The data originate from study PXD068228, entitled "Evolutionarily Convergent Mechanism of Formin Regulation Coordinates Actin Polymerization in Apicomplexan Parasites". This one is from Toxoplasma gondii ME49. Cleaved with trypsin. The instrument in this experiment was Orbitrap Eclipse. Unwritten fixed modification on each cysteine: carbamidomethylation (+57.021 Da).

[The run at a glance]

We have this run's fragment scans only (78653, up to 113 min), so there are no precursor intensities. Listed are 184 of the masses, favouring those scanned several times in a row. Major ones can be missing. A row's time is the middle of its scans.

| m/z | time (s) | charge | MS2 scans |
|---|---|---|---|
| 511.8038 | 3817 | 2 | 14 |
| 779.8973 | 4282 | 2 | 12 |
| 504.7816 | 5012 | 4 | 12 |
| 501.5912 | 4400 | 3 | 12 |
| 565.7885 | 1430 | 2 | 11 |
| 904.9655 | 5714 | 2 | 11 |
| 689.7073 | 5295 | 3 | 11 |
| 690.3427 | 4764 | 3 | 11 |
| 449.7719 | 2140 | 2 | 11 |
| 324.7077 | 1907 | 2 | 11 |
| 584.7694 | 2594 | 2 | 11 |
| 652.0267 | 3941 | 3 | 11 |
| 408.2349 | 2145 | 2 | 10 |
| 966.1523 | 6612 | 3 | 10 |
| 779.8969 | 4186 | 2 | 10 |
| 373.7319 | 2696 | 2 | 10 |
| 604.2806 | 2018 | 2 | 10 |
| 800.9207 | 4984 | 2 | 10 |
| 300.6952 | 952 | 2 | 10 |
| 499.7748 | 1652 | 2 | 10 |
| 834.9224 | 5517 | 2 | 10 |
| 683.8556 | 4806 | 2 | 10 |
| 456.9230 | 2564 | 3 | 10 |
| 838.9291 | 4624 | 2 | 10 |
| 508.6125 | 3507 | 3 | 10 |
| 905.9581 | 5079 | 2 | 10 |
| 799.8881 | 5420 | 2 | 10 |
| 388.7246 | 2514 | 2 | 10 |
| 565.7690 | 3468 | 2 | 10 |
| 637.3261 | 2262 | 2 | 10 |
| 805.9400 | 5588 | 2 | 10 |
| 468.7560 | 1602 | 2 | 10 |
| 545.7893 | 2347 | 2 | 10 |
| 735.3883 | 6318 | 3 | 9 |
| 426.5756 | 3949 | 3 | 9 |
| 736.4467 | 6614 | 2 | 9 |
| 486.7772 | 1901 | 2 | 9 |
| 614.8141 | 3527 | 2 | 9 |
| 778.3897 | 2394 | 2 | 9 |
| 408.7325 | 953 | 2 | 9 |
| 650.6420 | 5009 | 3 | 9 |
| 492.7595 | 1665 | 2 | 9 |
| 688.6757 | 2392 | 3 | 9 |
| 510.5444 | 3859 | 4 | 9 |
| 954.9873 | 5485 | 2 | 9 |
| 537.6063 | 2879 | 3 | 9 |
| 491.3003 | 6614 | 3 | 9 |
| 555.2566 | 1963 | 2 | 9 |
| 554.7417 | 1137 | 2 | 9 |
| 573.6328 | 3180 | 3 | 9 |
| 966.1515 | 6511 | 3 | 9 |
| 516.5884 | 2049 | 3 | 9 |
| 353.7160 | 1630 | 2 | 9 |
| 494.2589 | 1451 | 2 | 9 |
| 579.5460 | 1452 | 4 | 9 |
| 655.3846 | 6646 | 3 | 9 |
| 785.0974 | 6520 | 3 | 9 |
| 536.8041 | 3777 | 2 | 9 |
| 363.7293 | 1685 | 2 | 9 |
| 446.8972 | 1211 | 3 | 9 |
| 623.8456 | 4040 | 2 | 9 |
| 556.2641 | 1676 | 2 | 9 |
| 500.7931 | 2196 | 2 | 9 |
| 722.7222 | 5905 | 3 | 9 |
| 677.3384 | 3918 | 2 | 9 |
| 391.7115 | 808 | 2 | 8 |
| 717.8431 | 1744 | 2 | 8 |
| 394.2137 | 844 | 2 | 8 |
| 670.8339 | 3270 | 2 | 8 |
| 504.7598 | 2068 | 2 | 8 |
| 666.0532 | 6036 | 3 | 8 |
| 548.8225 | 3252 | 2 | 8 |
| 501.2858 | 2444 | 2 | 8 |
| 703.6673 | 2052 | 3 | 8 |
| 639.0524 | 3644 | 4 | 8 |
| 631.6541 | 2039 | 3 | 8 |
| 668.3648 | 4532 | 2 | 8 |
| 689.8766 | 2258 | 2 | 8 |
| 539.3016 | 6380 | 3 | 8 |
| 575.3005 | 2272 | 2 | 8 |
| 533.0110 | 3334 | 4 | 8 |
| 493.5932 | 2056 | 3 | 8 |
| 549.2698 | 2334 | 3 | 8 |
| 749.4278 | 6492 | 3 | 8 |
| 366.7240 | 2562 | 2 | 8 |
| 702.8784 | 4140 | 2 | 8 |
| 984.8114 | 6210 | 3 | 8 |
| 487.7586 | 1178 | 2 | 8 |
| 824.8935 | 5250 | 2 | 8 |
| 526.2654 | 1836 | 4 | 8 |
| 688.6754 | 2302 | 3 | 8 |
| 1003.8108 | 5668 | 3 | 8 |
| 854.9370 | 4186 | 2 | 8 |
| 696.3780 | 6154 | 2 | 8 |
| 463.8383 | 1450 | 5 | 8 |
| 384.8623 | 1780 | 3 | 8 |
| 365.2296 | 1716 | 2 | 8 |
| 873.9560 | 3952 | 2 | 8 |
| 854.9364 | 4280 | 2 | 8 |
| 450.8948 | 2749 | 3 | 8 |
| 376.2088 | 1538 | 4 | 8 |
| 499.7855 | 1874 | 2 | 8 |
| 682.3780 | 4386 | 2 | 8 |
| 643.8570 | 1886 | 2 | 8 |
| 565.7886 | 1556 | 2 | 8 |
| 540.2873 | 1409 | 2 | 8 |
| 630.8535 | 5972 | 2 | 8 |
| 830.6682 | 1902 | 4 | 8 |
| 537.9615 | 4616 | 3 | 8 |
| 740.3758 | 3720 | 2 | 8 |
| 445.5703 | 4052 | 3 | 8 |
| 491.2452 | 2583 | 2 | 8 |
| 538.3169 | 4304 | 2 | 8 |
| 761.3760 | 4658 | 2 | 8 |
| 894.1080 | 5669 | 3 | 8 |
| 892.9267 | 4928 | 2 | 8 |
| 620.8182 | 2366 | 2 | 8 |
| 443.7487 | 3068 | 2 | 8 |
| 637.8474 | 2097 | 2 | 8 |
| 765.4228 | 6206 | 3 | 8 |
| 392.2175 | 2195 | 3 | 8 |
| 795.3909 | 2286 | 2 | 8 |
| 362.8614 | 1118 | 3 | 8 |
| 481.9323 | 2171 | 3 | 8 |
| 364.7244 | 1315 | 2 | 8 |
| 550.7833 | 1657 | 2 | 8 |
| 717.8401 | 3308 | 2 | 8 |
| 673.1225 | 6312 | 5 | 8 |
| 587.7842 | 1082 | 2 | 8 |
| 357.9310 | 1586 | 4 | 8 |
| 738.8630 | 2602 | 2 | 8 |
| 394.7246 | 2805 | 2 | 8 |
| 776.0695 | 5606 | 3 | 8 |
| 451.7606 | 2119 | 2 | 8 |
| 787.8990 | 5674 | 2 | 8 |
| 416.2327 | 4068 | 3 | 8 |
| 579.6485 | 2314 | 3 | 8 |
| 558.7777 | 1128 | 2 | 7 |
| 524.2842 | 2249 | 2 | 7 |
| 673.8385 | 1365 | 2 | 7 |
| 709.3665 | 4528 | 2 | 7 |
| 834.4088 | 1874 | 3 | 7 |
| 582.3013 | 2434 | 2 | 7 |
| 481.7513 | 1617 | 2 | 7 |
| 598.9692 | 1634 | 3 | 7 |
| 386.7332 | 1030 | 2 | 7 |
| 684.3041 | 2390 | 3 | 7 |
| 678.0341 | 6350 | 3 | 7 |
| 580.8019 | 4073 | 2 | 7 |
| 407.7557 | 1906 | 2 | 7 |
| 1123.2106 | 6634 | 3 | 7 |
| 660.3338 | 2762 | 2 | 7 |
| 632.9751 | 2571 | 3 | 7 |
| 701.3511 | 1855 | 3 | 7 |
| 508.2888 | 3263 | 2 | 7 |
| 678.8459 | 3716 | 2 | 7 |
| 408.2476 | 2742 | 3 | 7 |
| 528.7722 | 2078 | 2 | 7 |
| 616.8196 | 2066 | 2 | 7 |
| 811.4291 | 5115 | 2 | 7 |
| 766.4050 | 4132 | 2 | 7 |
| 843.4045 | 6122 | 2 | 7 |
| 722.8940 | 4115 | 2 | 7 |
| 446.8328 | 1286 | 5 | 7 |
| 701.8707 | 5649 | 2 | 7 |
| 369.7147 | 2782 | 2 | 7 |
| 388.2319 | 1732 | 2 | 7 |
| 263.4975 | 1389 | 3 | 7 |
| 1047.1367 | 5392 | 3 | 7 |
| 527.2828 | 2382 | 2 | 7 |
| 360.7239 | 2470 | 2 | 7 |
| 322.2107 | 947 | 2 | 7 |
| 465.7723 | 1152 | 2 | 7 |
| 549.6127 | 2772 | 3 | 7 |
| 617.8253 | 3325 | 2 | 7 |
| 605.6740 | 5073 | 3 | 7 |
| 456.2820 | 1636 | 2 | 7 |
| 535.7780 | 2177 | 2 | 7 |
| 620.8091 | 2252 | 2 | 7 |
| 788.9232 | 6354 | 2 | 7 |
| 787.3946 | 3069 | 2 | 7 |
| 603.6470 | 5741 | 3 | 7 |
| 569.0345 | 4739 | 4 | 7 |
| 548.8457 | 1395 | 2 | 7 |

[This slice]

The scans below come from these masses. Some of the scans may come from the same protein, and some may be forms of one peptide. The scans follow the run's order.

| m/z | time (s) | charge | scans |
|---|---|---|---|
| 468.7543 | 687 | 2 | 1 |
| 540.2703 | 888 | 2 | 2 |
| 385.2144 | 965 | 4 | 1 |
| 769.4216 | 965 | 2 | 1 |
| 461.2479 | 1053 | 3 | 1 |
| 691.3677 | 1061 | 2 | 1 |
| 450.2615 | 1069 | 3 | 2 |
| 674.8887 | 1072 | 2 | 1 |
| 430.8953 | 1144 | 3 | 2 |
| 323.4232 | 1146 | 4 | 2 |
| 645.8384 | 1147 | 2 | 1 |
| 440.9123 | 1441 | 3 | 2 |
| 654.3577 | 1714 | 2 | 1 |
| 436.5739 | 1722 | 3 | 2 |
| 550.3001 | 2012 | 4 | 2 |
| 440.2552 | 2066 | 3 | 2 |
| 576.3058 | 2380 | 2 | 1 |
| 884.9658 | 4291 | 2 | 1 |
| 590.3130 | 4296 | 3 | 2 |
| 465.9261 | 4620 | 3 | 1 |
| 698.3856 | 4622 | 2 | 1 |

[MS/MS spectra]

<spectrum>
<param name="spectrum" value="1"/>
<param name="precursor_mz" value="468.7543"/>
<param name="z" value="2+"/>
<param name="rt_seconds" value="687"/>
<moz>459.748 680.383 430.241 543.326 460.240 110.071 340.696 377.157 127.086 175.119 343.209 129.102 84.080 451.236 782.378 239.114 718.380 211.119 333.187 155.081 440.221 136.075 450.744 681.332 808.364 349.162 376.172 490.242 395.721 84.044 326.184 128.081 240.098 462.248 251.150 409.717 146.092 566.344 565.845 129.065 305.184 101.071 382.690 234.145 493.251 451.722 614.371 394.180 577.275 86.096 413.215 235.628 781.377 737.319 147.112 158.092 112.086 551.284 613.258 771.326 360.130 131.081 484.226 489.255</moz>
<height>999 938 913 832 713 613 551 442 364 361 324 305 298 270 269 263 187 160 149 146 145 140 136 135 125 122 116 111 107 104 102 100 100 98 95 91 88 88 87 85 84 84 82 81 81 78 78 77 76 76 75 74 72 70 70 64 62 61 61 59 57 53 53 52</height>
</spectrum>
Matched peaks: [(175.119, "y1 +R"), (343.209, "y3 +PA"), (430.241, "y4 +S"), (543.326, "y5 +L"), (680.383, "y6 +H"), (340.696, "y6^2"), (394.180, "b3 +QQH"), (158.092, "y1-17"), (326.184, "y3-17"), (413.215, "y4-17"), (395.721, "y7-18^2"), (239.114, "b2-18"), (240.098, "b2-17"), (376.172, "b3-18"), (377.157, "b3-17"), (489.255, "b4-18"), (490.242, "b4-17"), (577.275, "b5-17"), (101.071, "a1"), (459.748, "prec-18^2"), (460.240, "prec-17^2"), (251.150, "int. HL"), (84.044, "Imm-Q-17"), (86.096, "Imm-L/I"), (110.071, "Imm-H"), (112.086, "Imm-R-17")]
Ranked matches: {"QQHLSPAR": "99%"}

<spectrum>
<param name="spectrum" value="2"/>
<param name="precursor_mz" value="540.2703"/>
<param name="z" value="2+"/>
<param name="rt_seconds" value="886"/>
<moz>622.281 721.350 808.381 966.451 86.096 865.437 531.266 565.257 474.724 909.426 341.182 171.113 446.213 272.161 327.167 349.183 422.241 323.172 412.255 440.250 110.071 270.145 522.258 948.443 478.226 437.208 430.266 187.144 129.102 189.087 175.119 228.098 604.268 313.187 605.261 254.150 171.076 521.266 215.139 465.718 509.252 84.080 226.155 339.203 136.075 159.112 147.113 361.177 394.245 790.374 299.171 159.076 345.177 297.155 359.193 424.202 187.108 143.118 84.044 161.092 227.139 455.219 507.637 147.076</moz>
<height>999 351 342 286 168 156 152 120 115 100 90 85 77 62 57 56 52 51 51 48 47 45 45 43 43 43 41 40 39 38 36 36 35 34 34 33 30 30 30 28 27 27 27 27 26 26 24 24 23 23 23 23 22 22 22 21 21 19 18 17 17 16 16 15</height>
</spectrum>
Matched peaks: [(175.119, "y1 +R"), (349.183, "y3 +SS"), (478.226, "y4 +E"), (565.257, "y5 +S"), (622.281, "y6 +G"), (721.350, "y7 +V"), (361.177, "y7^2"), (808.381, "y8 +S"), (909.426, "y9 +T"), (455.219, "y9^2"), (966.451, "y10 +G"), (171.113, "b2 +LG"), (272.161, "b3 +T"), (359.193, "b4 +S"), (604.268, "y6-18"), (790.374, "y8-18"), (446.213, "y9-18^2"), (948.443, "y10-18"), (474.724, "y10-18^2"), (254.150, "b3-18"), (341.182, "b4-18"), (440.250, "b5-18"), (143.118, "a2"), (531.266, "prec-18^2"), (159.076, "int. GT"), (159.112, "int. SV-28"), (161.092, "int. TS-28"), (171.076, "int. TS-18"), (187.108, "int. SV"), (189.087, "int. TS"), (345.177, "int. GTSV"), (84.044, "Imm-E-18"), (86.096, "Imm-L/I")]
Ranked matches: {"LGTSVGSESSR": "99%"}

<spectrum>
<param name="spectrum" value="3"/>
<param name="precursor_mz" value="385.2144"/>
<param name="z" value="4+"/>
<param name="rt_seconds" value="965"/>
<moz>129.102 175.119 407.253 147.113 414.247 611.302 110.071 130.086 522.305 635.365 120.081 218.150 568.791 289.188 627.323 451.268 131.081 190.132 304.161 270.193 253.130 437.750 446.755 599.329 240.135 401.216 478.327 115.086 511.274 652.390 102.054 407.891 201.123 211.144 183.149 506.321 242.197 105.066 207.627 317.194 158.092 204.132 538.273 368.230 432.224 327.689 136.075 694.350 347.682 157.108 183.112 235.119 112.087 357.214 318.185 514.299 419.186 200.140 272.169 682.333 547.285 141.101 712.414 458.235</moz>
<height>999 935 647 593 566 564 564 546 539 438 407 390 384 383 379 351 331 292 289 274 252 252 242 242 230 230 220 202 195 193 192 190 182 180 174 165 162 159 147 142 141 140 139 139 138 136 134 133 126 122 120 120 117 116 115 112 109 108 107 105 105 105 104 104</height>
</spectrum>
Matched peaks: [(147.113, "y1 +K"), (218.150, "y2 +A"), (289.188, "y3 +A"), (270.193, "b2 +RL"), (407.253, "b3 +H"), (204.132, "b3^2"), (506.321, "b4 +V"), (635.365, "b5 +E"), (318.185, "b5^2"), (446.755, "b7^2 +KE"), (511.274, "b8^2 +E"), (568.791, "b9^2 +D"), (129.102, "y1-18"), (130.086, "y1-17"), (200.140, "y2-18"), (201.123, "y2-17"), (437.750, "b7-18^2"), (242.197, "a2"), (478.327, "a4"), (357.214, "int. VEK"), (102.054, "Imm-E"), (110.071, "Imm-H"), (112.087, "Imm-R-17")]
Ranked matches: {"RLHVEKEEDIAAK": "99%"}

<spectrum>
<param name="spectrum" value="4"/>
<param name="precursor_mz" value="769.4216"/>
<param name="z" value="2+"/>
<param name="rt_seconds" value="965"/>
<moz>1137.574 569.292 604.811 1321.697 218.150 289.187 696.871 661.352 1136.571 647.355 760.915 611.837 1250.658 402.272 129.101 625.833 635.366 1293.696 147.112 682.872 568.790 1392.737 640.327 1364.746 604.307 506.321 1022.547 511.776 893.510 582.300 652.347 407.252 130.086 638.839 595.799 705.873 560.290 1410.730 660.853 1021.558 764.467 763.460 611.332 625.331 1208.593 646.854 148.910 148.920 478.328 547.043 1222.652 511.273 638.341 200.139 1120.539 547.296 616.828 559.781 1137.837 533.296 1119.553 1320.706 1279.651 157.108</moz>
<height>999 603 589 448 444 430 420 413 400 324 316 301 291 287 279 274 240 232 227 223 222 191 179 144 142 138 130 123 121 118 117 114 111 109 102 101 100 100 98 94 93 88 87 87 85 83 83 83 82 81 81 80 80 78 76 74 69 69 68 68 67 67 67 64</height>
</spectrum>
Same neutral mass as scan 3, in a different charge state and at about the same time. Recurring here: that scan's b3, b4, b5, b8^2, b9^2, y1, y2 and y3.
Matched peaks: [(147.112, "y1 +K"), (218.150, "y2 +A"), (289.187, "y3 +A"), (402.272, "y4 +I"), (407.252, "b3 +RLH"), (506.321, "b4 +V"), (635.366, "b5 +E"), (763.460, "b6 +K"), (1021.558, "b8 +EE"), (511.273, "b8^2"), (1136.571, "b9 +D"), (568.790, "b9^2"), (625.331, "b10^2 +I"), (1320.706, "b11 +A"), (660.853, "b11^2"), (129.101, "y1-18"), (130.086, "y1-17"), (200.139, "y2-18"), (1250.658, "y11-18"), (625.833, "y11-18^2"), (1119.553, "b9-17"), (559.781, "b9-18^2"), (616.828, "b10-17^2"), (652.347, "b11-17^2"), (478.328, "a4"), (760.915, "prec-17^2")]
Ranked matches: {"RLHVEKEEDIAAK": "99%"}

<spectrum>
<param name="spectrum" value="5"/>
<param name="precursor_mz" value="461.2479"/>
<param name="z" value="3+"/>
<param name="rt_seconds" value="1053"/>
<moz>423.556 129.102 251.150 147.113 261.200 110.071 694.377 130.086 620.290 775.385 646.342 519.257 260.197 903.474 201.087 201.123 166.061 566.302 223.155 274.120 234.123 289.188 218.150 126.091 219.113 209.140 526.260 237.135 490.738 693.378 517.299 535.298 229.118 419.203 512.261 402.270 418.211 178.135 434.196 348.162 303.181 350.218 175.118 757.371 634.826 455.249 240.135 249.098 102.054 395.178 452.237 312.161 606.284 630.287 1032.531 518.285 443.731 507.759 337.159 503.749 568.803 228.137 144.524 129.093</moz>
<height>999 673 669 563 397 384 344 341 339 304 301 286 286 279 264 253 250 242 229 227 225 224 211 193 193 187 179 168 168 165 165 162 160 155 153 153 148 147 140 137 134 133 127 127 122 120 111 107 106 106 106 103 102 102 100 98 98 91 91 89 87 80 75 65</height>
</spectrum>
Relative to scan 3, this peptide measures about 156.11 Da lighter. Shared peaks include scan 3's y1, y2 and y3. Shifted by that mass, divided by the ion's charge: that scan's b3 to 251.150 (b2 here), b4 to 350.218 (b3 here), b5^2 to 240.135 (b4^2 here), b9^2 to 490.738 (b8^2 here).
Matched peaks: [(147.113, "y1 +K"), (218.150, "y2 +A"), (289.188, "y3 +A"), (402.270, "y4 +I"), (517.299, "y5 +D"), (646.342, "y6 +E"), (775.385, "y7 +E"), (903.474, "y8 +K"), (452.237, "y8^2"), (1032.531, "y9 +E"), (566.302, "y10^2 +V"), (634.826, "y11^2 +H"), (423.556, "y11^3"), (251.150, "b2 +LH"), (350.218, "b3 +V"), (240.135, "b4^2 +E"), (490.738, "b8^2"), (129.102, "y1-18"), (130.086, "y1-17"), (201.123, "y2-17"), (757.371, "y7-18"), (443.731, "y8-17^2"), (507.759, "y9-18^2"), (223.155, "a2"), (455.249, "prec-18^3"), (209.140, "int. HV-28"), (229.118, "int. VE"), (237.135, "int. HV"), (102.054, "Imm-E"), (110.071, "Imm-H")]
Ranked matches: {"LHVEKEEDIAAK": "99%"}

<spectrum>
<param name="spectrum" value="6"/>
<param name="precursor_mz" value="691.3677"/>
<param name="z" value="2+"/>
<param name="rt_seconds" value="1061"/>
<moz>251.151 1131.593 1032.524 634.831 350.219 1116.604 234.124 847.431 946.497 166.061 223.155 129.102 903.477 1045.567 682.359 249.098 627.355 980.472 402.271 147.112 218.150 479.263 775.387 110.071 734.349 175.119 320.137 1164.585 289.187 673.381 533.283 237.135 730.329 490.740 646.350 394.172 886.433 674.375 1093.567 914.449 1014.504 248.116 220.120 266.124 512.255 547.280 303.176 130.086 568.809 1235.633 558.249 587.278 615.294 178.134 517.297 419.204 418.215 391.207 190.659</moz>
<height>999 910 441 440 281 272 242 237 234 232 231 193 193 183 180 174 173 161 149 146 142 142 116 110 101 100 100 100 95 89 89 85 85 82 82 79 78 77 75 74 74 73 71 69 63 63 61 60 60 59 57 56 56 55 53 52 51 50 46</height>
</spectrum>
The same neutral mass as scan 5, in a different charge state and at about the same time. Shared peaks include that scan's y3, y4, y5, y6, y7, y8, y9 and y11^2.
Matched peaks: [(147.112, "y1 +K"), (218.150, "y2 +A"), (289.187, "y3 +A"), (402.271, "y4 +I"), (517.297, "y5 +D"), (646.350, "y6 +E"), (775.387, "y7 +E"), (903.477, "y8 +K"), (1032.524, "y9 +E"), (1131.593, "y10 +V"), (634.831, "y11^2 +H"), (251.151, "b2 +LH"), (350.219, "b3 +V"), (479.263, "b4 +E"), (980.472, "b8"), (490.740, "b8^2"), (1093.567, "b9 +I"), (547.280, "b9^2"), (1164.585, "b10 +A"), (1235.633, "b11 +A"), (129.102, "y1-18"), (130.086, "y1-17"), (1014.504, "y9-18"), (847.431, "b7-18"), (223.155, "a2"), (682.359, "prec-18^2"), (237.135, "int. HV"), (110.071, "Imm-H")]
Ranked matches: {"LHVEKEEDIAAK": "99%"}

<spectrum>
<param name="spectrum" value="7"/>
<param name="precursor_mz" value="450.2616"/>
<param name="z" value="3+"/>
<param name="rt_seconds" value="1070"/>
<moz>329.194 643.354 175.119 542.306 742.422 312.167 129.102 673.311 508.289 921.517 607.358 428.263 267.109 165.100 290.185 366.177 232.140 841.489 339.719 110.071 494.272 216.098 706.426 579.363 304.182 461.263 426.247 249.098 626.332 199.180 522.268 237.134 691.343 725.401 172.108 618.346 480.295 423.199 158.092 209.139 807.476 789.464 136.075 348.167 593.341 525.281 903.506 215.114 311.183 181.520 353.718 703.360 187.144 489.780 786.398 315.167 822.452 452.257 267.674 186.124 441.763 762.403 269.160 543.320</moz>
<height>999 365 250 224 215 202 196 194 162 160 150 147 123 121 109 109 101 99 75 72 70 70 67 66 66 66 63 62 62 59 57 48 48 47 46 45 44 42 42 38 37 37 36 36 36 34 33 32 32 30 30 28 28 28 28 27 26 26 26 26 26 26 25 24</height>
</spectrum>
Matched peaks: [(175.119, "y1 +R"), (232.140, "y2 +G"), (329.194, "y3 +P"), (165.100, "y3^2"), (428.263, "y4 +V"), (542.306, "y5 +N"), (643.354, "y6 +T"), (742.422, "y7 +V"), (841.489, "y8 +V"), (489.780, "y9^2 +H"), (618.346, "y11^2 +KE"), (508.289, "b4"), (607.358, "b5 +V"), (304.182, "b5^2"), (706.426, "b6 +V"), (353.718, "b6^2"), (807.476, "b7 +T"), (921.517, "b8 +N"), (461.263, "b8^2"), (158.092, "y1-17"), (215.114, "y2-17"), (311.183, "y3-18"), (312.167, "y3-17"), (525.281, "y5-17"), (626.332, "y6-17"), (725.401, "y7-17"), (789.464, "b7-18"), (903.506, "b8-18"), (452.257, "b8-18^2"), (480.295, "a4"), (579.363, "a5"), (209.139, "int. HV-28"), (216.098, "int. TN"), (237.134, "int. HV"), (249.098, "int. EH-18"), (267.109, "int. EH"), (315.167, "int. VTN"), (348.167, "int. EHV-18"), (366.177, "int. EHV"), (494.272, "int. KEHV"), (110.071, "Imm-H")]
Ranked matches: {"LKEHVVTNVPGR": "99%"}

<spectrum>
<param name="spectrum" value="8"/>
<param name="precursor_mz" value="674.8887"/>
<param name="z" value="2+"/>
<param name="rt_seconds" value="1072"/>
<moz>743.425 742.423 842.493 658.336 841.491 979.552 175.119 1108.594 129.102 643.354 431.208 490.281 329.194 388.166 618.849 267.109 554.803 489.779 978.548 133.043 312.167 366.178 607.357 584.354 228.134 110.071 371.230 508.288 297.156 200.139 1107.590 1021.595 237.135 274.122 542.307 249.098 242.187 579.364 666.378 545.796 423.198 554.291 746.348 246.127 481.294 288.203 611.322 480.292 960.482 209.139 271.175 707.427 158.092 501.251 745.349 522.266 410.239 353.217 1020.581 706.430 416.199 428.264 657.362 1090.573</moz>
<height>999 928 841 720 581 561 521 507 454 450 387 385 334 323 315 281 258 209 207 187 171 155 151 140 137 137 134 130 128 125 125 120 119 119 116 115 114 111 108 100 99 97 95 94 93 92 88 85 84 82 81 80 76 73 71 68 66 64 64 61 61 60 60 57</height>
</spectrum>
Same neutral mass as scan 7, at another charge and at about the same time. The peaks in common include that scan's y1, y3, y4, y5, y6, y7, y8 and y9^2.
Matched peaks: [(175.119, "y1 +R"), (329.194, "y3 +PG"), (428.264, "y4 +V"), (542.307, "y5 +N"), (643.354, "y6 +T"), (742.423, "y7 +V"), (841.491, "y8 +V"), (978.548, "y9 +H"), (489.779, "y9^2"), (1107.590, "y10 +E"), (242.187, "b2 +LK"), (371.230, "b3 +E"), (508.288, "b4 +H"), (607.357, "b5 +V"), (706.430, "b6 +V"), (1020.581, "b9 +TNV"), (158.092, "y1-17"), (312.167, "y3-17"), (1090.573, "y10-17"), (353.217, "b3-18"), (490.281, "b4-18"), (480.292, "a4"), (579.364, "a5"), (666.378, "prec-17^2"), (366.178, "int. EHV"), (110.071, "Imm-H")]
Ranked matches: {"LKEHVVTNVPGR": "99%"}

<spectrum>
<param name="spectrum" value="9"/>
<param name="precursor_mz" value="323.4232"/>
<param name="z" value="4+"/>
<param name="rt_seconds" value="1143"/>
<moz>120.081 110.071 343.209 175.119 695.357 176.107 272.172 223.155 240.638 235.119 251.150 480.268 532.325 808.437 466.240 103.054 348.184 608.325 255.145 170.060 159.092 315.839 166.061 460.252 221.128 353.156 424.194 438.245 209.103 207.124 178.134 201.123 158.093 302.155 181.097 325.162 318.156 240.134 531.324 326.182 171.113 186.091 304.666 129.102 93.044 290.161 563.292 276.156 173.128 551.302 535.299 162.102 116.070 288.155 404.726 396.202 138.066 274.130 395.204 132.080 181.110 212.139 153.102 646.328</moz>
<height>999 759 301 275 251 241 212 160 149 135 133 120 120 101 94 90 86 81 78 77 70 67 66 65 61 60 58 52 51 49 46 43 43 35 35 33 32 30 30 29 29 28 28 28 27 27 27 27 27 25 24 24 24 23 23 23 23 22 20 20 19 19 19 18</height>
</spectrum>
Matched peaks: [(175.119, "y1 +R"), (272.172, "y2 +P"), (343.209, "y3 +A"), (480.268, "y4 +H"), (240.638, "y4^2"), (551.302, "y5 +A"), (276.156, "y5^2"), (608.325, "y6 +G"), (304.666, "y6^2"), (695.357, "y7 +S"), (348.184, "y7^2"), (808.437, "y8 +L"), (404.726, "y8^2"), (315.839, "y9^3 +H"), (158.093, "y1-17"), (255.145, "y2-17"), (326.182, "y3-17"), (221.128, "a2"), (173.128, "int. LS-28"), (181.110, "int. AH-28"), (201.123, "int. LS"), (207.124, "int. PH-28"), (209.103, "int. AH"), (223.155, "int. HL-28"), (235.119, "int. PH"), (251.150, "int. HL"), (353.156, "int. SGAH"), (395.204, "int. HLSG"), (563.292, "int. PHLSGA"), (110.071, "Imm-H"), (120.081, "Imm-F")]
Ranked matches: {"FTPHLSGAHAPR": "99%"}

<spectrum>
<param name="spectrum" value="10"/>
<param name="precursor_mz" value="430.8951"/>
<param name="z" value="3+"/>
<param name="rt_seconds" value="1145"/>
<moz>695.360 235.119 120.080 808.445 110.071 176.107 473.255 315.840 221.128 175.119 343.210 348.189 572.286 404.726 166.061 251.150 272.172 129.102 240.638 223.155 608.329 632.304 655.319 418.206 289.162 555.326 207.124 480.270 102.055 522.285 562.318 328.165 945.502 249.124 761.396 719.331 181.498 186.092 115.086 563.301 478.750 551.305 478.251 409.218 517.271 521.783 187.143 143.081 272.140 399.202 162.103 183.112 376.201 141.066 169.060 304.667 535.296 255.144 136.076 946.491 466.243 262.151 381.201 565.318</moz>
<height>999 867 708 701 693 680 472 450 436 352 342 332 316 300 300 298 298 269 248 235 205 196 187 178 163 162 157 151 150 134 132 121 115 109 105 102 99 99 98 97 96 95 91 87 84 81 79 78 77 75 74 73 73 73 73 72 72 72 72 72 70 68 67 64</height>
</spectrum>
Same neutral mass as scan 9, in a different charge state and at about the same time. The peaks in common include scan 9's y4^2, y5, y6, y6^2, y7, y8, y8^2 and y9^3.
Matched peaks: [(175.119, "y1 +R"), (272.172, "y2 +P"), (343.210, "y3 +A"), (480.270, "y4 +H"), (240.638, "y4^2"), (551.305, "y5 +A"), (608.329, "y6 +G"), (304.667, "y6^2"), (695.360, "y7 +S"), (808.445, "y8 +L"), (404.726, "y8^2"), (945.502, "y9 +H"), (473.255, "y9^2"), (315.840, "y9^3"), (521.783, "y10^2 +P"), (348.189, "y10^3"), (249.124, "b2 +FT"), (255.144, "y2-17"), (563.301, "y11-18^2"), (328.165, "b3-18"), (221.128, "a2"), (207.124, "int. PH-28"), (223.155, "int. HL-28"), (235.119, "int. PH"), (251.150, "int. HL"), (110.071, "Imm-H"), (120.080, "Imm-F")]
Ranked matches: {"FTPHLSGAHAPR": "99%"}

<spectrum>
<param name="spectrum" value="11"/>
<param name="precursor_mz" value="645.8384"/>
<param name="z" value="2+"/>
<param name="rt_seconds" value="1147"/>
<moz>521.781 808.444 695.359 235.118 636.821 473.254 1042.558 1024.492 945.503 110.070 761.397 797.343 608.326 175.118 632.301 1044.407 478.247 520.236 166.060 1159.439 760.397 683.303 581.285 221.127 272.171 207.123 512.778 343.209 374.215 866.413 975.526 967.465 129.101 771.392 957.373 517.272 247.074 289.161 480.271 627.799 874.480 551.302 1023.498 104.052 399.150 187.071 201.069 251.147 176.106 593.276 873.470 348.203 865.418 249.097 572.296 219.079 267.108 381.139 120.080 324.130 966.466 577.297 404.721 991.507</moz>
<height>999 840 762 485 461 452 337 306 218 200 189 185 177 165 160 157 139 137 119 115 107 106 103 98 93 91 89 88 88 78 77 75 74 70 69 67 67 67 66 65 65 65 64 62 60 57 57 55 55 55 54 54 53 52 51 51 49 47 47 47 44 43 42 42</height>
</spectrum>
Same neutral mass as scan 10, at another charge and at about the same time. Recurring here: that scan's y5, y6, y7, y8, y8^2, y9, y9^2 and y10^2.
Matched peaks: [(175.118, "y1 +R"), (272.171, "y2 +P"), (343.209, "y3 +A"), (480.271, "y4 +H"), (551.302, "y5 +A"), (608.326, "y6 +G"), (695.359, "y7 +S"), (808.444, "y8 +L"), (404.721, "y8^2"), (945.503, "y9 +H"), (473.254, "y9^2"), (1042.558, "y10 +P"), (521.781, "y10^2"), (572.296, "y11^2 +T"), (512.778, "y10-18^2"), (221.127, "a2"), (207.123, "int. PH-28"), (235.118, "int. PH"), (348.203, "int. PHL"), (110.070, "Imm-H"), (120.080, "Imm-F")]
Ranked matches: {"FTPHLSGAHAPR": "99%"}

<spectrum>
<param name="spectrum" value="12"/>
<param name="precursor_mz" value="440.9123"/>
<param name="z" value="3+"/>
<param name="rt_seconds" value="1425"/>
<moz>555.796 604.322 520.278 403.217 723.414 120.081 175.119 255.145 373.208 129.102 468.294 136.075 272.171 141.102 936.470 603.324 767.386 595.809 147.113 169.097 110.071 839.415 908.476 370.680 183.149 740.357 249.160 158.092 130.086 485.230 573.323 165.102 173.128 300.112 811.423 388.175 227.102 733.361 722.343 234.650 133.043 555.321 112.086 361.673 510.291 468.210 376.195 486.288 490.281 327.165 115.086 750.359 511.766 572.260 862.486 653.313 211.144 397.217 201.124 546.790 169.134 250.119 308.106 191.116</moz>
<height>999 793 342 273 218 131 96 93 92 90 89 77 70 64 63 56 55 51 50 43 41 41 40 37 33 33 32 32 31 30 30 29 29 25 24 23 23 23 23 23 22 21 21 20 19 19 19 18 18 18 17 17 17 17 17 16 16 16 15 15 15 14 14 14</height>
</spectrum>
Matched peaks: [(175.119, "y1 +R"), (272.171, "y2 +P"), (468.294, "y4 +PV"), (234.650, "y4^2"), (555.321, "y5 +S"), (723.414, "y7 +PA"), (520.278, "y9^2 +CR"), (555.796, "y10^2 +A"), (604.322, "y11^2 +P"), (403.217, "y11^3"), (211.144, "b2 +LP"), (158.092, "y1-17"), (255.145, "y2-17"), (862.486, "y8-17"), (511.766, "y9-17^2"), (546.790, "y10-18^2"), (595.809, "y11-17^2"), (183.149, "a2"), (141.102, "int. PA-28"), (169.097, "int. PA"), (388.175, "int. ACR"), (485.230, "int. PACR"), (112.086, "Imm-R-17"), (133.043, "Imm-C(cam)")]
Ranked matches: {"LPACRPASPVPR": "99%"}

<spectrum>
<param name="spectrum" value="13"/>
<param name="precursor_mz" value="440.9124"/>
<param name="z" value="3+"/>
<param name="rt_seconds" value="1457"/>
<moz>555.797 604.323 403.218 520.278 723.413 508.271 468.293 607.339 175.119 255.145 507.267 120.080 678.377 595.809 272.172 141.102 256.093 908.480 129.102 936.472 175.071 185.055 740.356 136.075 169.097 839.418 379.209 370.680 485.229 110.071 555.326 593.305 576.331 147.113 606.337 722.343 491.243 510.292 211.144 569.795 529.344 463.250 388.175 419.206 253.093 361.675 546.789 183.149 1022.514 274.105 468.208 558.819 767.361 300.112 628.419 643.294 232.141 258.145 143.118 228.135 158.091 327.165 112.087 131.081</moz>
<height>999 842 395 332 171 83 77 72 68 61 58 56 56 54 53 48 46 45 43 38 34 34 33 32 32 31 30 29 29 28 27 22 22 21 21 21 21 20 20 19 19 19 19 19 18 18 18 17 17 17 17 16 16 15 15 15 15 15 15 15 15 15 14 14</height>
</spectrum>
The same precursor as scan 12. Recurring here: scan 12's y2, y4, y5, y7, y9^2, y10^2, y11^2 and y11^3.
Matched peaks: [(175.119, "y1 +R"), (272.172, "y2 +P"), (468.293, "y4 +PV"), (555.326, "y5 +S"), (723.413, "y7 +PA"), (520.278, "y9^2 +CR"), (555.797, "y10^2 +A"), (604.323, "y11^2 +P"), (403.218, "y11^3"), (211.144, "b2 +LP"), (158.091, "y1-17"), (255.145, "y2-17"), (1022.514, "y9-17"), (546.789, "y10-18^2"), (595.809, "y11-17^2"), (183.149, "a2"), (141.102, "int. PA-28"), (169.097, "int. PA"), (388.175, "int. ACR"), (485.229, "int. PACR"), (112.087, "Imm-R-17")]
Ranked matches: {"LPACRPASPVPR": "99%"}
Probable second peptide in the scan: DSAVQFGR (2+, m/z 440.22): y2 232.141, b3 274.105, y3 379.209, y4 507.267, y5 606.337

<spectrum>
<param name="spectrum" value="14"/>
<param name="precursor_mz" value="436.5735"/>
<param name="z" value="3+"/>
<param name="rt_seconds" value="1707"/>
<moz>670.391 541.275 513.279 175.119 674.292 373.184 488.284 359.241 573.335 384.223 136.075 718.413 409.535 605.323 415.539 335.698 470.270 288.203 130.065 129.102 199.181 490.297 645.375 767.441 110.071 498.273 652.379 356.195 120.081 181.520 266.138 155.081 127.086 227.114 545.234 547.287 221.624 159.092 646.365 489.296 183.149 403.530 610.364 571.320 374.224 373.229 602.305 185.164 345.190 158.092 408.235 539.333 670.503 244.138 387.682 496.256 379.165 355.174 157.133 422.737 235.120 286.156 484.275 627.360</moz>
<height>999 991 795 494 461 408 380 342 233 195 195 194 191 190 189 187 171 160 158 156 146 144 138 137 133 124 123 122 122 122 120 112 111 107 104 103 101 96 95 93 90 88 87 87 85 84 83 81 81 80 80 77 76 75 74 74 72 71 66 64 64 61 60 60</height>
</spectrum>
Matched peaks: [(175.119, "y1 +R"), (573.335, "y5"), (670.391, "y6 +P"), (335.698, "y6^2"), (767.441, "y7 +P"), (384.223, "y7^2"), (373.184, "b3 +RES"), (541.275, "b5 +PA"), (158.092, "y1-17"), (356.195, "y3-17"), (652.379, "y6-18"), (355.174, "b3-18"), (345.190, "a3"), (513.279, "a5")]
Ranked matches: {"RESPAPPSLPTR": "99%"}

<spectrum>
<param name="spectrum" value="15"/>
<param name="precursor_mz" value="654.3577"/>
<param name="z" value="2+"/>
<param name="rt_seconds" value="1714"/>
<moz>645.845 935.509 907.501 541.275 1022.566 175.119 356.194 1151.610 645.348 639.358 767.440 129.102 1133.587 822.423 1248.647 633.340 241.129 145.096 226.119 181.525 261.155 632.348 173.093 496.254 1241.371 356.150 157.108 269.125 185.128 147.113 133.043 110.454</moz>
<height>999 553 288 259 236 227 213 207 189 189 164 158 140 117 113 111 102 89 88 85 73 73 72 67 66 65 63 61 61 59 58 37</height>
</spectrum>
Same neutral mass as scan 14, in a different charge state and at about the same time. Recurring here: scan 14's b5, y1 and y7.
Matched peaks: [(175.119, "y1 +R"), (767.440, "y7"), (1022.566, "y10 +SPA"), (1151.610, "y11 +E"), (541.275, "b5"), (822.423, "b8 +PPS"), (935.509, "b9 +L"), (1133.587, "b11 +PT"), (157.108, "y1-18"), (356.194, "y3-17"), (269.125, "b2-17"), (356.150, "b3-17"), (907.501, "a9"), (645.348, "prec-18^2"), (645.845, "prec-17^2")]
Ranked matches: {"RESPAPPSLPTR": "99%"}

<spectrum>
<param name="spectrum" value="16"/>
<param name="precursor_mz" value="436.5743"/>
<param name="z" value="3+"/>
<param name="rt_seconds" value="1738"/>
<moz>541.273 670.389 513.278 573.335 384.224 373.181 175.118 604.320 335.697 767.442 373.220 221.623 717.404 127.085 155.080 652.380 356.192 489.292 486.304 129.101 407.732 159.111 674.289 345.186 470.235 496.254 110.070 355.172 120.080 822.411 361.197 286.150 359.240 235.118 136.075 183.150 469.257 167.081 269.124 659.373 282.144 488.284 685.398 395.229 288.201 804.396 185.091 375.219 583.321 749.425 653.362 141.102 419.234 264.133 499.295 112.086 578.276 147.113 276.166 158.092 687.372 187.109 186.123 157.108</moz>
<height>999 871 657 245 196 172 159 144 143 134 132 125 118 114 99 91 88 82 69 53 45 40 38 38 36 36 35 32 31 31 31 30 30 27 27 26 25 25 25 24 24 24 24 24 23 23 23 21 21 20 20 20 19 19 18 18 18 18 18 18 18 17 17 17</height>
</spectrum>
Same neutral mass as scan 15, in a different charge state and at about the same time. Shared peaks include that scan's b5, b8, y1 and y7.
Matched peaks: [(175.118, "y1 +R"), (276.166, "y2 +T"), (373.220, "y3 +P"), (486.304, "y4 +L"), (573.335, "y5 +S"), (670.389, "y6 +P"), (335.697, "y6^2"), (767.442, "y7 +P"), (384.224, "y7^2"), (286.150, "b2 +RE"), (373.181, "b3 +S"), (470.235, "b4 +P"), (541.273, "b5 +A"), (822.411, "b8 +PPS"), (157.108, "y1-18"), (158.092, "y1-17"), (356.192, "y3-17"), (652.380, "y6-18"), (653.362, "y6-17"), (749.425, "y7-18"), (375.219, "y7-18^2"), (269.124, "b2-17"), (355.172, "b3-18"), (804.396, "b8-18"), (345.186, "a3"), (513.278, "a5"), (167.081, "int. SP-18"), (185.091, "int. SP"), (264.133, "int. PPS-18"), (282.144, "int. PPS"), (395.229, "int. PPSL"), (112.086, "Imm-R-17")]
Ranked matches: {"RESPAPPSLPTR": "99%"}

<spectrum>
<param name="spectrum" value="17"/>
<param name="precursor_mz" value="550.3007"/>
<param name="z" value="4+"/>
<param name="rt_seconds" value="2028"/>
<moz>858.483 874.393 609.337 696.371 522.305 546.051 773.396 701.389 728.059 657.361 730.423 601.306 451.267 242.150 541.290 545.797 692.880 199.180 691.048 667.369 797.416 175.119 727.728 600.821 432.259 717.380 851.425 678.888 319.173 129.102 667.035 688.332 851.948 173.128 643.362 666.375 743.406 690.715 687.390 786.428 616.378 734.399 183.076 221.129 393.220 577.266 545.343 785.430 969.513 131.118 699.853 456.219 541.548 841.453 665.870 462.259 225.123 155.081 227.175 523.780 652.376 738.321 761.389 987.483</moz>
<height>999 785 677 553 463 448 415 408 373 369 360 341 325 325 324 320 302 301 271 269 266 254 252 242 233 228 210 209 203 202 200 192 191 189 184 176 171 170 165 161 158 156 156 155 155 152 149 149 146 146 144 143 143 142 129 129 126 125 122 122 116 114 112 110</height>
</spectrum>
Matched peaks: [(175.119, "y1 +R"), (451.267, "y3 +YI"), (522.305, "y4 +A"), (609.337, "y5 +S"), (696.371, "y6 +S"), (797.416, "y7 +T"), (643.362, "y18^3"), (667.035, "y19^3 +A"), (690.715, "y20^3 +A"), (665.870, "b13^2"), (701.389, "b14^2 +A"), (851.425, "y8-17"), (785.430, "y15-18^2"), (183.076, "b2-17"), (523.780, "b10-17^2"), (600.821, "b12-17^2"), (657.361, "b13-17^2"), (692.880, "b14-17^2"), (743.406, "b15-17^2"), (786.428, "b16-18^2"), (545.797, "prec-18^4"), (546.051, "prec-17^4"), (666.375, "b13^2 13C"), (667.369, "y19^3 13C"), (691.048, "y20^3 13C")]
Ranked matches: {"QAASRPARPQPGLATSSAYIR": "99%"}
Probable second peptide in the scan: LQQNALLSGR (2+, m/z 550.32): b2 242.150, y3 319.173, y4 432.259, y5 545.343, y6 616.378, y7 730.423, y8 858.483

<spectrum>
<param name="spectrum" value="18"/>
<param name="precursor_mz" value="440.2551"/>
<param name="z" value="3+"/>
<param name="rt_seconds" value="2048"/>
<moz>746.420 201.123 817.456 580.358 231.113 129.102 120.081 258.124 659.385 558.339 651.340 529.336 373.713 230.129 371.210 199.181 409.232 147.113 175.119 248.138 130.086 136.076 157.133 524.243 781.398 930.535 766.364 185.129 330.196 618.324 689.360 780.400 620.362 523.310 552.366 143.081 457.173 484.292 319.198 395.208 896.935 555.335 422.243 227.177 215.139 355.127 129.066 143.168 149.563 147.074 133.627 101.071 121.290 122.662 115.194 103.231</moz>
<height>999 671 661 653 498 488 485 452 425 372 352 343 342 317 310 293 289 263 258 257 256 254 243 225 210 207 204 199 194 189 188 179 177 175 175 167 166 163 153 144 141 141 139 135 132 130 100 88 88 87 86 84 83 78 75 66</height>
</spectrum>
Matched peaks: [(147.113, "y1 +K"), (558.339, "y5"), (659.385, "y6 +T"), (330.196, "y6^2"), (746.420, "y7 +S"), (373.713, "y7^2"), (817.456, "y8 +A"), (409.232, "y8^2"), (930.535, "y9 +L"), (129.102, "y1-18"), (130.086, "y1-17"), (258.124, "b2-18"), (371.210, "b3-18"), (484.292, "b4-18"), (555.335, "b5-18"), (101.071, "a1"), (248.138, "a2"), (157.133, "int. LA-28"), (185.129, "int. LA"), (199.181, "int. IL-28"), (227.177, "int. IL"), (120.081, "Imm-F")]
Ranked matches: {"QFILASTARPSK": "99%"}

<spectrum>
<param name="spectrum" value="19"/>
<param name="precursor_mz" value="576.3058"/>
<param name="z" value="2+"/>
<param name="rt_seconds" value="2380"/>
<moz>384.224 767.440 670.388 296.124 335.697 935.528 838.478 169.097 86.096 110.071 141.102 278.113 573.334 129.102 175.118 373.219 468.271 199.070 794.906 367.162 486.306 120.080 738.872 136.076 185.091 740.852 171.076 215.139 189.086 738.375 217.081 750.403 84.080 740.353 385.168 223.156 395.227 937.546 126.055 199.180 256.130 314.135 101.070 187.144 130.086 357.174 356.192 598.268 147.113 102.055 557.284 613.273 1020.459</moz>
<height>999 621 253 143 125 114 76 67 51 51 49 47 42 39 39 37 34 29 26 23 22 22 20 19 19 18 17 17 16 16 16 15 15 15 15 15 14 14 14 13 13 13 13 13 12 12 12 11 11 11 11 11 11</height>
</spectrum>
Against scan 14, the neutral mass is about 156.10 Da lighter. Recurring here: scan 14's y1, y5, y6, y6^2, y7 and y7^2. Moved by the same mass: that scan's b3 to 217.081 (b2 here), b5 to 385.168 (b4 here).
Matched peaks: [(175.118, "y1 +R"), (373.219, "y3 +PT"), (486.306, "y4 +L"), (573.334, "y5 +S"), (670.388, "y6 +P"), (335.697, "y6^2"), (767.440, "y7 +P"), (384.224, "y7^2"), (838.478, "y8 +A"), (935.528, "y9 +P"), (468.271, "y9^2"), (217.081, "b2 +ES"), (314.135, "b3 +P"), (385.168, "b4 +A"), (356.192, "y3-17"), (199.070, "b2-18"), (296.124, "b3-18"), (367.162, "b4-18"), (102.055, "a1"), (189.086, "a2"), (357.174, "a4"), (141.102, "int. PA-28"), (169.097, "int. PA"), (185.091, "int. SP"), (256.130, "int. SPA"), (395.227, "int. PPSL"), (86.096, "Imm-L/I")]
Ranked matches: {"ESPAPPSLPTR": "99%"}

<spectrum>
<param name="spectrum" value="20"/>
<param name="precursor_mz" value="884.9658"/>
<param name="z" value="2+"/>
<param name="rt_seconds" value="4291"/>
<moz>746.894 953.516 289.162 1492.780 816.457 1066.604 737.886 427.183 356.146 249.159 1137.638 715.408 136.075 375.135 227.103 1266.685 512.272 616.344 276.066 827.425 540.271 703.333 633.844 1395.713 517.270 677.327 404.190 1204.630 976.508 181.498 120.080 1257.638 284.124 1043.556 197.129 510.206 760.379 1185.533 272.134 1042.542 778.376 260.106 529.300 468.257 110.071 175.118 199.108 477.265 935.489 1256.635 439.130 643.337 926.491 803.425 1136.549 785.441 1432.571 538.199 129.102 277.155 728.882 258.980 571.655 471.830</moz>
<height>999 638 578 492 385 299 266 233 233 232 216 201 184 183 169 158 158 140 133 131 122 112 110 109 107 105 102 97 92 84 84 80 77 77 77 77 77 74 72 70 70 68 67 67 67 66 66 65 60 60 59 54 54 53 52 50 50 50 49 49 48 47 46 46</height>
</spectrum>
Matched peaks: [(175.118, "y1 +R"), (289.162, "y2 +N"), (404.190, "y3 +D"), (517.270, "y4 +I"), (616.344, "y5 +V"), (715.408, "y6 +V"), (816.457, "y7 +T"), (953.516, "y8 +H"), (477.265, "y8^2"), (1066.604, "y9 +L"), (1137.638, "y10 +A"), (1266.685, "y11 +E"), (633.844, "y11^2"), (1395.713, "y12 +E"), (1492.780, "y13 +P"), (746.894, "y13^2"), (803.425, "y14^2 +L"), (277.155, "b2 +YL"), (703.333, "b6"), (272.134, "y2-17"), (468.257, "y8-18^2"), (737.886, "y13-18^2"), (249.159, "a2"), (199.108, "int. PE-28"), (227.103, "int. PE"), (356.146, "int. PEE"), (427.183, "int. PEEA"), (540.271, "int. PEEAL"), (677.327, "int. PEEALH"), (110.071, "Imm-H"), (136.075, "Imm-Y")]
Ranked matches: {"YLPEEALHTVVIDNR": "99%"}
Probable second peptide in the scan: VCDYVSATIGSQIDVSKPSNPDAVK (3+, m/z 884.11): b2 260.106, b3 375.135, y5 529.300, b4 538.199, y6 643.337, y8 827.425

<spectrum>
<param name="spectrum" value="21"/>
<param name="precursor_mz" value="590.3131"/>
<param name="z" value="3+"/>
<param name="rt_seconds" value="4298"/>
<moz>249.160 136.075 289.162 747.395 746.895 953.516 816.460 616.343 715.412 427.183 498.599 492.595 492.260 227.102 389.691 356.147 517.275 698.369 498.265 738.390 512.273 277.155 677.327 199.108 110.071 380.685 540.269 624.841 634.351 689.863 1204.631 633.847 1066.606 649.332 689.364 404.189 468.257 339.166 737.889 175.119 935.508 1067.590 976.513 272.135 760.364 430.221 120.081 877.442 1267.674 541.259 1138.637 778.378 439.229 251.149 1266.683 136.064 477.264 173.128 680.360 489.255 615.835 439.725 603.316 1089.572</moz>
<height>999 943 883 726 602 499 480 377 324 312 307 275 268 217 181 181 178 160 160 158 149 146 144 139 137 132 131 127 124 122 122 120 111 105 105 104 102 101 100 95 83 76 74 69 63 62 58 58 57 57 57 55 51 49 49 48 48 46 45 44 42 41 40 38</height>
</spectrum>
The same neutral mass as scan 20, at another charge and at about the same time. Recurring here: scan 20's y6, y7, y8, y8^2, y9, y11, y11^2 and y13^2.
Matched peaks: [(175.119, "y1 +R"), (289.162, "y2 +N"), (404.189, "y3 +D"), (517.275, "y4 +I"), (616.343, "y5 +V"), (715.412, "y6 +V"), (816.460, "y7 +T"), (953.516, "y8 +H"), (477.264, "y8^2"), (1066.606, "y9 +L"), (1266.683, "y11 +EA"), (633.847, "y11^2"), (698.369, "y12^2 +E"), (746.895, "y13^2 +P"), (498.265, "y13^3"), (277.155, "b2 +YL"), (272.135, "y2-17"), (935.508, "y8-18"), (468.257, "y8-18^2"), (624.841, "y11-18^2"), (689.364, "y12-18^2"), (689.863, "y12-17^2"), (737.889, "y13-18^2"), (738.390, "y13-17^2"), (249.160, "a2"), (199.108, "int. PE-28"), (227.102, "int. PE"), (251.149, "int. LH"), (356.147, "int. PEE"), (427.183, "int. PEEA"), (540.269, "int. PEEAL"), (677.327, "int. PEEALH"), (110.071, "Imm-H"), (136.075, "Imm-Y"), (634.351, "y11^2 13C"), (747.395, "y13^2 13C")]
Ranked matches: {"YLPEEALHTVVIDNR": "99%"}

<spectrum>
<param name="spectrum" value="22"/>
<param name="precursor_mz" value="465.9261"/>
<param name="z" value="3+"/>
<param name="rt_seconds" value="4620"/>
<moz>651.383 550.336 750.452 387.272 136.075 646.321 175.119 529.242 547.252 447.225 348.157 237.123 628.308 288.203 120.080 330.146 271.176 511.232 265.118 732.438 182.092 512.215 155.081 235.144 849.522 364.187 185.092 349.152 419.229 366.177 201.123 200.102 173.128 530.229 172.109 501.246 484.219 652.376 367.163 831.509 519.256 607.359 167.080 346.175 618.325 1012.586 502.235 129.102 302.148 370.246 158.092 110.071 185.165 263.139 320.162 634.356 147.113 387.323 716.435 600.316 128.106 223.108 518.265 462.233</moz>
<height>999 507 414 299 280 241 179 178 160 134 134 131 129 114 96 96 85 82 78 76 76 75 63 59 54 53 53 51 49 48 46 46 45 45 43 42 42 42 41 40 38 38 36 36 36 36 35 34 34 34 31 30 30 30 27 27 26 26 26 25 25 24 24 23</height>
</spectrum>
Matched peaks: [(175.119, "y1 +R"), (288.203, "y2 +L"), (387.272, "y3 +V"), (550.336, "y4 +Y"), (651.383, "y5 +T"), (750.452, "y6 +V"), (849.522, "y7 +V"), (1012.586, "y8 +Y"), (634.356, "y11^2 +APS"), (200.102, "b2 +QA"), (547.252, "b5 +PSY"), (646.321, "b6 +V"), (158.092, "y1-17"), (271.176, "y2-17"), (370.246, "y3-17"), (732.438, "y6-18"), (831.509, "y7-18"), (182.092, "b2-18"), (366.177, "b4-18"), (367.163, "b4-17"), (529.242, "b5-18"), (530.229, "b5-17"), (628.308, "b6-18"), (172.109, "a2"), (519.256, "a5"), (618.325, "a6"), (167.080, "int. PS-18"), (173.128, "int. VT-28"), (185.092, "int. PS"), (201.123, "int. VT"), (235.144, "int. YV-28"), (237.123, "int. TY-28"), (263.139, "int. YV"), (265.118, "int. TY"), (330.146, "int. PSY-18"), (346.175, "int. VTY-18"), (348.157, "int. PSY"), (364.187, "int. VTY"), (447.225, "int. PSYV"), (136.075, "Imm-Y")]
Ranked matches: {"QAPSYVVTYVLR": "99%"}

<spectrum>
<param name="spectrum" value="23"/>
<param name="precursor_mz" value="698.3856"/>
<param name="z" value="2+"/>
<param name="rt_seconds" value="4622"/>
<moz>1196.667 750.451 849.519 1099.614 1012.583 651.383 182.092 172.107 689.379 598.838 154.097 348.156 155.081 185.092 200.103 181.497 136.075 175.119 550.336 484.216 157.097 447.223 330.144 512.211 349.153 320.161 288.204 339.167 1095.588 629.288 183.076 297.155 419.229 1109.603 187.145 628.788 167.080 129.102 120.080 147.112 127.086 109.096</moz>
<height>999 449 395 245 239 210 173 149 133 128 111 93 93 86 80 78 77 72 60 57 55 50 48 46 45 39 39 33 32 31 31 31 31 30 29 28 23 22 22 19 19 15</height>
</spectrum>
Same neutral mass as scan 22, in a different charge state and at about the same time. The peaks in common include scan 22's b2, y1, y2, y4, y5, y6, y7 and y8.
Matched peaks: [(175.119, "y1 +R"), (288.204, "y2 +L"), (550.336, "y4 +YV"), (651.383, "y5 +T"), (750.451, "y6 +V"), (849.519, "y7 +V"), (1012.583, "y8 +Y"), (1099.614, "y9 +S"), (1196.667, "y10 +P"), (598.838, "y10^2"), (200.103, "b2 +QA"), (297.155, "b3 +P"), (182.092, "b2-18"), (183.076, "b2-17"), (629.288, "b6-17"), (172.107, "a2"), (689.379, "prec-18^2"), (157.097, "int. PS-28"), (167.080, "int. PS-18"), (185.092, "int. PS"), (330.144, "int. PSY-18"), (348.156, "int. PSY"), (447.223, "int. PSYV"), (136.075, "Imm-Y")]
Ranked matches: {"QAPSYVVTYVLR": "99%"}

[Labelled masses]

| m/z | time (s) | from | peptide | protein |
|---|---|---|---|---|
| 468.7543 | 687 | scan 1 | QQHLSPAR | Uncharacterized protein (A0A125YXW8) |
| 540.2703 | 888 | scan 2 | LGTSVGSESSR | Uncharacterized protein (A0A125YXW8) |
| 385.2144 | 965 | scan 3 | RLHVEKEEDIAAK | Uncharacterized protein (A0A125YXW8) |
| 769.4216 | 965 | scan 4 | RLHVEKEEDIAAK | Uncharacterized protein (A0A125YXW8) |
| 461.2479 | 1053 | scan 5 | LHVEKEEDIAAK | Uncharacterized protein (A0A125YXW8) |
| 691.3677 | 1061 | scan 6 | LHVEKEEDIAAK | Uncharacterized protein (A0A125YXW8) |
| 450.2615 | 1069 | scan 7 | LKEHVVTNVPGR | Uncharacterized protein (A0A125YXW8) |
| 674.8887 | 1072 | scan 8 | LKEHVVTNVPGR | Uncharacterized protein (A0A125YXW8) |
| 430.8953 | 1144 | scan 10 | FTPHLSGAHAPR | Uncharacterized protein (A0A125YXW8) |
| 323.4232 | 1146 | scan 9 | FTPHLSGAHAPR | Uncharacterized protein (A0A125YXW8) |
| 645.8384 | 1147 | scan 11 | FTPHLSGAHAPR | Uncharacterized protein (A0A125YXW8) |
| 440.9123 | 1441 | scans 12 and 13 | LPACRPASPVPR | Uncharacterized protein (A0A125YXW8) |
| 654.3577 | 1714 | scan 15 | RESPAPPSLPTR | Uncharacterized protein (A0A125YXW8) |
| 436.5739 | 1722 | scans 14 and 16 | RESPAPPSLPTR | Uncharacterized protein (A0A125YXW8) |
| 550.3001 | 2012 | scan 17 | QAASRPARPQPGLATSSAYIR | Uncharacterized protein (A0A125YXW8) |
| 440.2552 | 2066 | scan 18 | QFILASTARPSK | Uncharacterized protein (A0A125YXW8) |
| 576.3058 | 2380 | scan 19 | ESPAPPSLPTR | Uncharacterized protein (A0A125YXW8) |
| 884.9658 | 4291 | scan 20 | YLPEEALHTVVIDNR | Uncharacterized protein (A0A125YXW8) |
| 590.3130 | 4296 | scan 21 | YLPEEALHTVVIDNR | Uncharacterized protein (A0A125YXW8) |
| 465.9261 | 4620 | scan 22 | QAPSYVVTYVLR | Uncharacterized protein (A0A125YXW8) |
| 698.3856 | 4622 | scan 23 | QAPSYVVTYVLR | Uncharacterized protein (A0A125YXW8) |

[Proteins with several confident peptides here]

- Scans 1, 2, 3, 4, 5, 6, 7, 8, 9, 10, 11, 12, 13, 14, 15, 16, 17, 18, 19, 20, 21, 22 and 23: 13 peptides of Uncharacterized protein (TGME49_239400, A0A125YXW8). These scans cover residues 335-355, 378-388, 426-450, 483-521, 527-546 and 557-580 of its 1265 residues.